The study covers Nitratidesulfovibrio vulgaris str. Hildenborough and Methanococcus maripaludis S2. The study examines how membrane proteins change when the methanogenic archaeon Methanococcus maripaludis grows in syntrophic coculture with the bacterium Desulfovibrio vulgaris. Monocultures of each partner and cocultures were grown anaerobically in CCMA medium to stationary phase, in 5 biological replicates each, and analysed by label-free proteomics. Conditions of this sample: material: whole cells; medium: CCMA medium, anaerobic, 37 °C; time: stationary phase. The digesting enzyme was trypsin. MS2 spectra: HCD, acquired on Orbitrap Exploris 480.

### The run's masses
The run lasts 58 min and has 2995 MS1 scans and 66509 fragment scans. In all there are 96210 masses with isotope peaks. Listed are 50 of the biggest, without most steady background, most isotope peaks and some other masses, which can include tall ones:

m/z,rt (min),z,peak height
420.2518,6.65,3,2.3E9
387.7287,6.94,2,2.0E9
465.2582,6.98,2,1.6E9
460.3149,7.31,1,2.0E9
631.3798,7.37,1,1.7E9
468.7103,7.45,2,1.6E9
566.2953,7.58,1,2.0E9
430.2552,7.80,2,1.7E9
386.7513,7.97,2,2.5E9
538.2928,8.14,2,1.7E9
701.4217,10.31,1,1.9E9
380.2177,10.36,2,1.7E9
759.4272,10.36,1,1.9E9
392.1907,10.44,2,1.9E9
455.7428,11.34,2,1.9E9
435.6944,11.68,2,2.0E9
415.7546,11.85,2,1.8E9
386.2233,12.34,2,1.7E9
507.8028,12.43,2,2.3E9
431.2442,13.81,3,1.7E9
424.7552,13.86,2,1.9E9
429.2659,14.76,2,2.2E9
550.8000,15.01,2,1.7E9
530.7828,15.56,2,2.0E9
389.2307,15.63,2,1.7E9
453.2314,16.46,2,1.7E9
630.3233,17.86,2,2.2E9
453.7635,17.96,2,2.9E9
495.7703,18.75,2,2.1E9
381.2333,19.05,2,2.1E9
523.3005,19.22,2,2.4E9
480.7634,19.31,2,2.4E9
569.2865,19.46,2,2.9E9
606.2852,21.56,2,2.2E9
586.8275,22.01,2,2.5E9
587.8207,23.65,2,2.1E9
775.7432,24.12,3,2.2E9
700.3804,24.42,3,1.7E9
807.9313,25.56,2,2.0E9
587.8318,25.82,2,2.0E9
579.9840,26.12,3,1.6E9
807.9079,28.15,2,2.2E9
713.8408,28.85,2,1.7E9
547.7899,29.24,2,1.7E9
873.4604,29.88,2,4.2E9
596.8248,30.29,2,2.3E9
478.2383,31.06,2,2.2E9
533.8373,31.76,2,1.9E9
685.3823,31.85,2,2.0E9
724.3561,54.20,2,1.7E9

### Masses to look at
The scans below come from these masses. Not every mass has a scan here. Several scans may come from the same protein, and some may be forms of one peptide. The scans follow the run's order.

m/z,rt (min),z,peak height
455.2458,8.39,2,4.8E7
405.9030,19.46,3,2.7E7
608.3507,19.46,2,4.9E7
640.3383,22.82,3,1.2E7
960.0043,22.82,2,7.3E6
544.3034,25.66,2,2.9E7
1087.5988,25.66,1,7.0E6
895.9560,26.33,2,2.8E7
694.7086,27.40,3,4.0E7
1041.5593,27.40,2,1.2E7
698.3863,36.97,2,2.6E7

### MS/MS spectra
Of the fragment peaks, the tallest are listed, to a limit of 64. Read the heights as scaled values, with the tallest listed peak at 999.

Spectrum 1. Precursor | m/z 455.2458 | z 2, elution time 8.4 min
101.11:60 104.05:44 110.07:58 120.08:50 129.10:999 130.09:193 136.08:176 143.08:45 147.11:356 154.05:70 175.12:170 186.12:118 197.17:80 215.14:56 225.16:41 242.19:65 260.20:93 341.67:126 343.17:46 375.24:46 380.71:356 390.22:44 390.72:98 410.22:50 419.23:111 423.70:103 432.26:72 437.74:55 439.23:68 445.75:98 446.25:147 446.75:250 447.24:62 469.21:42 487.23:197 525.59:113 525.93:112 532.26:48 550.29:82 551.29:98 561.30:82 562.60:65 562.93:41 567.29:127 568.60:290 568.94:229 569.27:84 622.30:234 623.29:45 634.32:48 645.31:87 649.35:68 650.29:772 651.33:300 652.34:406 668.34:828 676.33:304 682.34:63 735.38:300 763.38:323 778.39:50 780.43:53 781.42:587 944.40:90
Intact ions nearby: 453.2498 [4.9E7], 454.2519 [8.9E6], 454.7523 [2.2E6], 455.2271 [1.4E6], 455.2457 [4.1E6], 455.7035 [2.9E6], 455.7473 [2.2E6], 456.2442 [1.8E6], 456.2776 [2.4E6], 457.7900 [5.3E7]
Marked peaks: 101.11 [imm K], 129.10 [y1-H2O], 130.09 [y1-NH3], 136.08 [imm Y], 147.11 [y1], 242.19 [y2-H2O], 260.20 [y2], 343.17 [b3], 469.21 [b5-H2O], 487.23 [b5], 550.29 [y5-NH3], 622.30 [a6], 650.29 [b6], 735.38 [a7], 763.38 [b7]
Suggested sequence: RADGSYIK
Assignment confidence: good, 85%
Could also be: none
From: Large ribosomal subunit protein uL14 (rplN, Q72CH0, Nitratidesulfovibrio vulgaris)

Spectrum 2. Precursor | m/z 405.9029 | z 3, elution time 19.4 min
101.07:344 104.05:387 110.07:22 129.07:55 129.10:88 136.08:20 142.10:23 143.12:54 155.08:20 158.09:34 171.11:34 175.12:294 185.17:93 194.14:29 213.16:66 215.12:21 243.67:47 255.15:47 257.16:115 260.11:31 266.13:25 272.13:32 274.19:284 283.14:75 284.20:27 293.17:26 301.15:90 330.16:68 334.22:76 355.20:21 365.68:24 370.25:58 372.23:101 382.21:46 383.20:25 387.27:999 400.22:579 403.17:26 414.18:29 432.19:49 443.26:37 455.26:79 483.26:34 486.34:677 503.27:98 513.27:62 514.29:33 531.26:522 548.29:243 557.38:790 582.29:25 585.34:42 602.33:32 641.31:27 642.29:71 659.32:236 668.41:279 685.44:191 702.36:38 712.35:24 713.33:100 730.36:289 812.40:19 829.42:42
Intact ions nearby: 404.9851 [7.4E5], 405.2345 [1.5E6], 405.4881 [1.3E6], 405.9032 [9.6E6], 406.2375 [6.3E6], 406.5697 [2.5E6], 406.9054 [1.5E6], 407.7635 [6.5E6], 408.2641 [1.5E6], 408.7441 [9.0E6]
Marked peaks: 101.07 [imm Q], 104.05 [imm M], 143.12 [internal AV-CO], 158.09 [y1-NH3], 171.11 [internal AV], 175.12 [y1], 185.17 [internal VI-CO], 194.14 [y3(2+)], 213.16 [internal VI], 243.67 [y4(2+)], 257.16 [y2-NH3], 260.11 [internal MQ], 266.13 [b5(2+)], 272.13 [internal GDV], 274.19 [y2], 283.14 [b3-H2O], 284.20 [internal AVI], 301.15 [b3], 330.16 [b6(2+)], 365.68 [b7(2+)], 370.25 [y3-NH3], 372.23 [a4], 382.21 [b4-H2O], 387.27 [y3], 400.22 [b4], 403.17 [internal GDVM], 486.34 [y4], 503.27 [a5], 531.26 [b5], 557.38 [y5], 641.31 [b6-H2O], 642.29 [b6-NH3], 659.32 [b6], 668.41 [y6-NH3], 685.44 [y6], 702.36 [a7], 712.35 [b7-H2O], 713.33 [b7-NH3], 730.36 [b7], 812.40 [b8-NH3], 829.42 [b8]
Suggested sequence: KGDVMQAVIVR
Assignment confidence: firm, 99%
Could also be: none
From: Large ribosomal subunit protein uL14 (rplN, Q72CH0, Nitratidesulfovibrio vulgaris)

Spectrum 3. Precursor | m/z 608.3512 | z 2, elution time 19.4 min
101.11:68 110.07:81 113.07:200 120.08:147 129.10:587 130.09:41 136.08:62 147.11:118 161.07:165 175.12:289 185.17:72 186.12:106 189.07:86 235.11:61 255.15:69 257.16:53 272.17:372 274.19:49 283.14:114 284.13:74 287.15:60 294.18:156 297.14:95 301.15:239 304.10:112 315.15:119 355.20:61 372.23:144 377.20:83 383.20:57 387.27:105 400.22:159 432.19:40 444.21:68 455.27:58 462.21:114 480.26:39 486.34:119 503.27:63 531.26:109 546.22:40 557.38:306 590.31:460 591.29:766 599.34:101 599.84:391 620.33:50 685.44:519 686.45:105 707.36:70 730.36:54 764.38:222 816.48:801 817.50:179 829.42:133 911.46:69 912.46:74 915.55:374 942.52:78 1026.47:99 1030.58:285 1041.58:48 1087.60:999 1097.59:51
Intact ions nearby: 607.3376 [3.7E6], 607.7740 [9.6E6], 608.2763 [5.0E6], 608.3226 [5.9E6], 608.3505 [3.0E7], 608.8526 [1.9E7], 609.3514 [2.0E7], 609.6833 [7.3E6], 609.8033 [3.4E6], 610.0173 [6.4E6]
The same neutral mass as scan 2, at another charge and at about the same time. Shared peaks include scan 2's b7, b8, y1, y2, y3, y4, y5 and y6.
Marked peaks: 101.11 [a1], 175.12 [y1], 186.12 [b2], 257.16 [y2-NH3], 274.19 [y2], 283.14 [b3-H2O], 284.13 [b3-NH3], 301.15 [b3], 372.23 [a4], 383.20 [b4-NH3], 387.27 [y3], 400.22 [b4], 486.34 [y4], 503.27 [a5], 531.26 [b5], 557.38 [y5], 599.34 [p-H2O(2+)], 599.84 [p-NH3(2+)], 685.44 [y6], 730.36 [b7], 816.48 [y7], 829.42 [b8], 915.55 [y8], 942.52 [b9], 1030.58 [y9], 1041.58 [b10], 1087.60 [y10]
Suggested sequence: KGDVMQAVIVR
Assignment confidence: firm, 99%
Could also be: none
From: Large ribosomal subunit protein uL14 (rplN, Q72CH0, Nitratidesulfovibrio vulgaris)
Further peaks fit a co-eluting peptide: GMDFGSSGVTEK/2 at m/z 607.78, with 147.11 [y1], 189.07 [b2], 304.10 [b3], 377.20 [y3], 620.33 [y6], 707.36 [y7], 764.38 [y8], 1026.47 [y10]

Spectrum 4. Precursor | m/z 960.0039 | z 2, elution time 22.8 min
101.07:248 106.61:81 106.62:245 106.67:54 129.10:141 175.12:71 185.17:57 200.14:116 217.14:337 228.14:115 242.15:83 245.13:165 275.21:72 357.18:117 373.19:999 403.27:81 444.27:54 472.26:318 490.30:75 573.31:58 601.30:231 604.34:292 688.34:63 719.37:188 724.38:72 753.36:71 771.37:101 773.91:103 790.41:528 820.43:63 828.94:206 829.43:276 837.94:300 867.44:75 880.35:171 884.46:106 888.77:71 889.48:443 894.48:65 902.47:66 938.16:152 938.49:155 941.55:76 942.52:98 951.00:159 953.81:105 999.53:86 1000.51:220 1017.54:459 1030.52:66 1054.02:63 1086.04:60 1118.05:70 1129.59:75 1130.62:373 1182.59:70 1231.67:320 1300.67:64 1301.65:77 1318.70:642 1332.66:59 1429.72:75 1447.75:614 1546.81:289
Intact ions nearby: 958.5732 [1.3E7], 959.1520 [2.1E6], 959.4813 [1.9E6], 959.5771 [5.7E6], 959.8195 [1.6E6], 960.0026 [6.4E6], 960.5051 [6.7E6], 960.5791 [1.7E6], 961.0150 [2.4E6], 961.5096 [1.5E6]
Marked peaks: 101.07 [imm Q], 129.10 [y1-H2O], 200.14 [internal AK], 217.14 [a2], 228.14 [internal QV], 242.15 [internal IQ], 245.13 [b2], 275.21 [y2], 357.18 [internal QVE], 373.19 [b3], 403.27 [y4], 444.27 [a4], 472.26 [b4], 490.30 [y5], 573.31 [a5], 601.30 [b5], 604.34 [y6], 688.34 [b6], 719.37 [y7], 724.38 [y14(2+)], 771.37 [b7-H2O], 773.91 [y15(2+)], 790.41 [y8], 828.94 [y16-H2O(2+)], 829.43 [y16-NH3(2+)], 837.94 [y16(2+)], 884.46 [b8-H2O], 889.48 [y9], 894.48 [y17(2+)], 902.47 [b8], 951.00 [p-H2O(2+)], 999.53 [y10-H2O], 1000.51 [y10-NH3], 1017.54 [y10], 1030.52 [b9], 1129.59 [b10], 1130.62 [y11], 1231.67 [y12], 1318.70 [y13], 1429.72 [b13], 1447.75 [y14], 1546.81 [y15]
Suggested sequence: MIQVESTLQVADNSGAKK
Assignment confidence: firm, 99%
Could also be: none
From: Large ribosomal subunit protein uL14 (rplN, Q72CH0, Nitratidesulfovibrio vulgaris)

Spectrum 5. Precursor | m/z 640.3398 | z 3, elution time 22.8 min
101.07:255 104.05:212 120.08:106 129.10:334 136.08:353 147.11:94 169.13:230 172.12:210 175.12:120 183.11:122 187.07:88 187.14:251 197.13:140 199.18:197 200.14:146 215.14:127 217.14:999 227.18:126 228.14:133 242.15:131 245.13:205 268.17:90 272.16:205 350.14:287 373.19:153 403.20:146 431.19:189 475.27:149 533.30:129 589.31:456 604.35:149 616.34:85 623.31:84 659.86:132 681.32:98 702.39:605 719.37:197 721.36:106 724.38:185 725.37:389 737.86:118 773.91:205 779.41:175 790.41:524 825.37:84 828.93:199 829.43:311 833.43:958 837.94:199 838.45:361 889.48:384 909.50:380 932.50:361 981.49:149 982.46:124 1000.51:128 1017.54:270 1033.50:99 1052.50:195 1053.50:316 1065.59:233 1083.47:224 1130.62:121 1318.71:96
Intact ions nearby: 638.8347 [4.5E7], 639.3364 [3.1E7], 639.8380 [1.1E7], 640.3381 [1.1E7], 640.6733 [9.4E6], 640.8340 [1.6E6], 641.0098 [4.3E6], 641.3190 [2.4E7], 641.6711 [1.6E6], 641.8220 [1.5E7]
The same neutral mass as scan 4, in a different charge state and at about the same time. Shared peaks include that scan's y8, y9, y10, y11, y13, y14(2+), y15(2+) and y16(2+).
Marked peaks: 101.07 [imm Q], 104.05 [imm M], 129.10 [y1-H2O], 147.11 [y1], 217.14 [a2], 245.13 [b2], 373.19 [b3], 604.35 [y6], 616.34 [y12(2+)], 659.86 [y13(2+)], 719.37 [y7], 724.38 [y14(2+)], 773.91 [y15(2+)], 790.41 [y8], 828.93 [y16-H2O(2+)], 829.43 [y16-NH3(2+)], 837.94 [y16(2+)], 889.48 [y9], 1000.51 [y10-NH3], 1017.54 [y10], 1130.62 [y11], 1318.71 [y13]
Suggested sequence: MIQVESTLQVADNSGAKK
Assignment confidence: firm, 99%
Could also be: none
From: Large ribosomal subunit protein uL14 (rplN, Q72CH0, Nitratidesulfovibrio vulgaris)
Further peaks fit a co-eluting peptide: EGYVMLNGATAR/2 at m/z 641.32, with 175.12 [y1], 187.07 [b2], 350.14 [b3], 475.27 [y5], 589.31 [y6], 702.39 [y7], 833.43 [y8], 932.50 [y9]

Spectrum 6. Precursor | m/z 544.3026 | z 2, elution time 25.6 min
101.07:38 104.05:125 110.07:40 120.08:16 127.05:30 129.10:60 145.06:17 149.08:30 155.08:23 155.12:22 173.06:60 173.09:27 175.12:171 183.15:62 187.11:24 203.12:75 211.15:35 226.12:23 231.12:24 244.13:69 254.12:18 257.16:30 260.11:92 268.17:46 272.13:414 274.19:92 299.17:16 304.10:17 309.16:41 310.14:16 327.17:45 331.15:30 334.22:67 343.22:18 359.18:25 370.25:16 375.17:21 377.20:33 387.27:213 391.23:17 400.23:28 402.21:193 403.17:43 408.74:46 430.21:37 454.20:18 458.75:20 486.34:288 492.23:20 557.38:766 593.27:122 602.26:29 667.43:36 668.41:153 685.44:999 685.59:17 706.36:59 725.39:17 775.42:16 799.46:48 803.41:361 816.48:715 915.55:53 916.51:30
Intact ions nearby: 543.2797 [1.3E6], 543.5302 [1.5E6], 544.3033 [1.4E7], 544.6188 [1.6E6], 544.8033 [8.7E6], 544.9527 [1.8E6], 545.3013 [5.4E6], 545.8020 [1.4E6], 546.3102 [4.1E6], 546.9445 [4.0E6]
Against scan 2, the neutral mass is about 128.10 Da lighter. The peaks in common include scan 2's y1, y2, y3, y4, y5 and y6. Moved by the same mass: that scan's b3 to 173.06 (b2 here), b4 to 272.13 (b3 here), b5 to 403.17 (b4 here), b7 to 602.26 (b6 here).
Marked peaks: 101.07 [imm Q], 104.05 [imm M], 145.06 [a2], 173.06 [b2], 175.12 [y1], 203.12 [internal VM-CO], 231.12 [internal VM], 244.13 [a3], 254.12 [b3-H2O], 257.16 [y2-NH3], 260.11 [internal MQ], 272.13 [b3], 274.19 [y2], 299.17 [internal QAV], 331.15 [internal MQA], 343.22 [y6(2+)], 359.18 [internal VMQ], 370.25 [y3-NH3], 375.17 [a4], 387.27 [y3], 400.23 [y7-NH3(2+)], 403.17 [b4], 408.74 [y7(2+)], 430.21 [internal VMQA], 486.34 [y4], 557.38 [y5], 602.26 [b6], 668.41 [y6-NH3], 685.44 [y6], 799.46 [y7-NH3], 816.48 [y7], 915.55 [y8]
Suggested sequence: GDVMQAVIVR
Assignment confidence: firm, 99%
Could also be: none
From: Large ribosomal subunit protein uL14 (rplN, Q72CH0, Nitratidesulfovibrio vulgaris)

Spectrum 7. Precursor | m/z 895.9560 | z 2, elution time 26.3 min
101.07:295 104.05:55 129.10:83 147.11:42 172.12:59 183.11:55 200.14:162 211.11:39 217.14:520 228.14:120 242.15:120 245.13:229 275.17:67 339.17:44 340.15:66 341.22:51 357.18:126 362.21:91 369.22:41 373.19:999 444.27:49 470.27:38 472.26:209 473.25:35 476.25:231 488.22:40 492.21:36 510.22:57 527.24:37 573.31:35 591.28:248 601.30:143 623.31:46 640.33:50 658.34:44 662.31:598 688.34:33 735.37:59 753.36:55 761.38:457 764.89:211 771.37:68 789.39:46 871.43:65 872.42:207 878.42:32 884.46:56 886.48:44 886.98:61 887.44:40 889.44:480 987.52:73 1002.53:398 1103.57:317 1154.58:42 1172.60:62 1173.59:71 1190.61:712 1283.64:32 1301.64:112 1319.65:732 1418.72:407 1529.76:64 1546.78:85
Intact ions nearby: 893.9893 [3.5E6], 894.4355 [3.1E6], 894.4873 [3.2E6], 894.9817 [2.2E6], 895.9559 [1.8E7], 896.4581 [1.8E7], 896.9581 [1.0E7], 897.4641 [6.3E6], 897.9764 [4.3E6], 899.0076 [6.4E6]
Against scan 4, this peptide measures about 128.10 Da lighter. The peaks in common include that scan's b2, b3, b4, b5 and b6. Shifted by that mass: that scan's y2 to 147.11 (y1 here), y4 to 275.17 (y3 here), y5 to 362.21 (y4 here), y6 to 476.25 (y5 here), y7 to 591.28 (y6 here).
Marked peaks: 101.07 [imm Q], 104.05 [imm M], 129.10 [y1-H2O], 147.11 [y1], 200.14 [y2-H2O], 217.14 [a2], 228.14 [internal QV], 242.15 [internal IQ], 245.13 [b2], 275.17 [y3], 339.17 [internal QVE-H2O], 341.22 [internal IQV], 357.18 [internal QVE], 362.21 [y4], 373.19 [b3], 472.26 [b4], 476.25 [y5], 591.28 [y6], 601.30 [b5], 662.31 [y7], 688.34 [b6], 761.38 [y8], 764.89 [y15-H2O(2+)], 771.37 [b7-H2O], 789.39 [b7], 871.43 [y9-H2O], 872.42 [y9-NH3], 884.46 [b8-H2O], 887.44 [p-NH3(2+)], 889.44 [y9], 1002.53 [y10], 1103.57 [y11], 1172.60 [y12-H2O], 1173.59 [y12-NH3], 1190.61 [y12], 1301.64 [y13-H2O], 1319.65 [y13], 1418.72 [y14], 1529.76 [y15-NH3], 1546.78 [y15]
Suggested sequence: MIQVESTLQVADNSGAK
Assignment confidence: firm, 99%
Could also be: none
From: Large ribosomal subunit protein uL14 (rplN, Q72CH0, Nitratidesulfovibrio vulgaris)

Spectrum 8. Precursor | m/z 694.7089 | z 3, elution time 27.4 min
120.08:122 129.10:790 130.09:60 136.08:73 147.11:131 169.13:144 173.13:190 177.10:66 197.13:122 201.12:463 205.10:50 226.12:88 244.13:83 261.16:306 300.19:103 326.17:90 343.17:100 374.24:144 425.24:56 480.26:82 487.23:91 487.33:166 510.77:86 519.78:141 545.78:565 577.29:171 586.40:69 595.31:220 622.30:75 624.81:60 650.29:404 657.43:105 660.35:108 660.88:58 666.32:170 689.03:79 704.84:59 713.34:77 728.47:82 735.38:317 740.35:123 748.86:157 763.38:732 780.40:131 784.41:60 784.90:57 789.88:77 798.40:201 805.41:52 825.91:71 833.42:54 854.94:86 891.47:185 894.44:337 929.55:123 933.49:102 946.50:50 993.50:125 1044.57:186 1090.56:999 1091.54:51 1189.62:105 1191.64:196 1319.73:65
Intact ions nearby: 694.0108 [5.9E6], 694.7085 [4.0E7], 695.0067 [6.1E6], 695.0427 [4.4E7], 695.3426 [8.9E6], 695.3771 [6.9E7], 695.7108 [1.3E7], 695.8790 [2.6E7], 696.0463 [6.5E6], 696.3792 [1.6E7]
Compared with scan 1, this peptide measures about 1172.63 Da heavier. Recurring here: that scan's b3, b5, b6, b7 and y1.
Marked peaks: 120.08 [imm F], 129.10 [y1-H2O], 130.09 [y1-NH3], 136.08 [imm Y], 147.11 [y1], 244.13 [y2-NH3], 261.16 [y2], 343.17 [b3], 374.24 [y3], 487.23 [b5], 487.33 [y4], 510.77 [b9-H2O(2+)], 519.78 [b9(2+)], 577.29 [b10(2+)], 586.40 [y5], 622.30 [a6], 650.29 [b6], 657.43 [y6], 689.03 [p-NH3(3+)], 704.84 [b13-NH3(2+)], 713.34 [b13(2+)], 728.47 [y7], 735.38 [a7], 740.35 [b14-NH3(2+)], 748.86 [b14(2+)], 763.38 [b7], 789.88 [b15-NH3(2+)], 798.40 [b15(2+)], 854.94 [b16(2+)], 891.47 [b8], 929.55 [y9], 1044.57 [y10], 1191.64 [y11], 1319.73 [y12]
Suggested sequence: RADGSYIKFDSNAAVLLNK
Assignment confidence: firm, 99%
Could also be: none
From: Large ribosomal subunit protein uL14 (rplN, Q72CH0, Nitratidesulfovibrio vulgaris)
Further peaks fit a co-eluting peptide: TVVPVEVADAAYR/2 at m/z 695.38, with 201.12 [b2], 300.19 [b3], 480.26 [y4], 666.32 [y6], 894.44 [y8], 993.50 [y9], 1090.56 [y10], 1189.62 [y11]

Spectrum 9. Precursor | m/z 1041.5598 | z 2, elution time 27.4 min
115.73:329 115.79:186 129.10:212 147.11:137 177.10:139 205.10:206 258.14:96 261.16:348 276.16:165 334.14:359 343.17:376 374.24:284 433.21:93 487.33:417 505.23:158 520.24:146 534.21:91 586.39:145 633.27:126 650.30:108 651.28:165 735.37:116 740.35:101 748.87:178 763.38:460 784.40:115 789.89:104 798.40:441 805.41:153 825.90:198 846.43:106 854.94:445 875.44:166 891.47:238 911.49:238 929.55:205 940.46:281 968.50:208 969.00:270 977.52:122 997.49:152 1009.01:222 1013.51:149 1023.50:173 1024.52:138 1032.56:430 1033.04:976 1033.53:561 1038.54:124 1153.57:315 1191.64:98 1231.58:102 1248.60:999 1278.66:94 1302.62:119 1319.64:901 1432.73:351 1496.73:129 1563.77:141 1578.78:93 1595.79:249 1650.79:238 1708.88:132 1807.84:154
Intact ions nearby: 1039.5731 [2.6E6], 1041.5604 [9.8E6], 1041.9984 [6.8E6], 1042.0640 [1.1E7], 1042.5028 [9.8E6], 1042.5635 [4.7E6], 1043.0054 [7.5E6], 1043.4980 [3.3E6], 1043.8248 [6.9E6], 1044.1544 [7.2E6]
Same neutral mass as scan 8, in a different charge state and at about the same time. Shared peaks include scan 8's b16(2+), y1, y2, y3, y4, y5, y9 and y11.
Marked peaks: 129.10 [y1-H2O], 147.11 [y1], 261.16 [y2], 343.17 [b3], 374.24 [y3], 487.33 [y4], 586.39 [y5], 633.27 [b6-NH3], 650.30 [b6], 740.35 [b14-NH3(2+)], 748.87 [b14(2+)], 763.38 [b7], 789.89 [b15-NH3(2+)], 798.40 [b15(2+)], 846.43 [b16-NH3(2+)], 854.94 [b16(2+)], 891.47 [b8], 911.49 [b17(2+)], 929.55 [y9], 968.50 [b18(2+)], 969.00 [b18(2+) isotope], 1032.56 [p-H2O(2+)], 1033.04 [p-NH3(2+)], 1038.54 [b9], 1153.57 [b10], 1191.64 [y11], 1496.73 [b14], 1578.78 [b15-NH3], 1595.79 [b15], 1708.88 [b16]
Suggested sequence: RADGSYIKFDSNAAVLLNK
Assignment confidence: firm, 99%
Could also be: none
From: Large ribosomal subunit protein uL14 (rplN, Q72CH0, Nitratidesulfovibrio vulgaris)
Further peaks fit a co-eluting peptide: GFEVSMIAPNNRYVNDEK/2 at m/z 1042.01, with 205.10 [b2], 276.16 [y2], 334.14 [b3], 433.21 [b4], 505.23 [y4], 520.24 [b5], 651.28 [b6], 1248.60 [y10], 1319.64 [y11], 1432.73 [y12], 1563.77 [y13], 1650.79 [y14], 1807.84 [b16]

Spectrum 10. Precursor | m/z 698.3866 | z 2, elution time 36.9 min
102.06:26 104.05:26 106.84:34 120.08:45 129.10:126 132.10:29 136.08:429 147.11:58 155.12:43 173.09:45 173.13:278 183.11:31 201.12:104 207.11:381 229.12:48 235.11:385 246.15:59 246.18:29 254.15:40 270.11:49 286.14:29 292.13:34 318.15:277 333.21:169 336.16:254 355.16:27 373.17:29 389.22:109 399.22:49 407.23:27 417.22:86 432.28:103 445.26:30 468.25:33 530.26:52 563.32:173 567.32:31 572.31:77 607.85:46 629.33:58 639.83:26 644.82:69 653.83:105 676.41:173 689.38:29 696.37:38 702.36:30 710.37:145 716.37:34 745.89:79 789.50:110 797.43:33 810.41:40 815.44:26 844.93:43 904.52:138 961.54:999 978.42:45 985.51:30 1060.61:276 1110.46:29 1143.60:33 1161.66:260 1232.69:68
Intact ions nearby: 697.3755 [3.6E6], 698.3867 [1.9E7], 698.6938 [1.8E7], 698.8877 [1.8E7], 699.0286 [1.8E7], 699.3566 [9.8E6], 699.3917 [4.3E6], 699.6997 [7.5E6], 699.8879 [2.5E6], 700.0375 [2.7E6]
Marked peaks: 104.05 [imm M], 129.10 [y1-H2O], 136.08 [imm Y], 147.11 [y1], 173.09 [internal AT], 173.13 [internal TV-CO], 183.11 [internal TV-H2O], 201.12 [internal TV], 207.11 [a2], 229.12 [internal DI], 235.11 [b2], 246.18 [y2], 286.14 [internal GDI], 318.15 [b3-H2O], 333.21 [y3], 336.16 [b3], 373.17 [internal TVGD], 399.22 [internal GDII], 417.22 [b4-H2O], 432.28 [y4], 563.32 [y5], 607.85 [y12-H2O(2+)], 676.41 [y6], 689.38 [p-H2O(2+)], 702.36 [b7-H2O], 789.50 [y7], 904.52 [y8], 961.54 [y9], 1060.61 [y10], 1161.66 [y11], 1232.69 [y12]
Suggested sequence: YATVGDIIMVSVK
Assignment confidence: firm, 99%
Could also be: none
From: Large ribosomal subunit protein uL14 (rplN, Q72CH0, Nitratidesulfovibrio vulgaris)

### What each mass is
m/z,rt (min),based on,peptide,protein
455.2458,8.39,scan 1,RADGSYIK,rplN
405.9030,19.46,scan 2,KGDVMQAVIVR,rplN
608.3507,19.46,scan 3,KGDVMQAVIVR,rplN
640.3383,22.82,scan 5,MIQVESTLQVADNSGAKK,rplN
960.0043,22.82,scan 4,MIQVESTLQVADNSGAKK,rplN
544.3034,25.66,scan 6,GDVMQAVIVR,rplN
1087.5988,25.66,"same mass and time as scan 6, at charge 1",GDVMQAVIVR,rplN
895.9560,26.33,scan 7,MIQVESTLQVADNSGAK,rplN
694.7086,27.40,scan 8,RADGSYIKFDSNAAVLLNK,rplN
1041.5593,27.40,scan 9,RADGSYIKFDSNAAVLLNK,rplN
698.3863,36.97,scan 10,YATVGDIIMVSVK,rplN

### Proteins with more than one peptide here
- Scans 1, 2, 3, 4, 5, 6, 7, 8, 9 and 10: 7 peptides of Large ribosomal subunit protein uL14 (rplN, Q72CH0, Nitratidesulfovibrio vulgaris). These scans cover residues 1-18, 32-44, 54-64 and 71-89 of its 122 residues.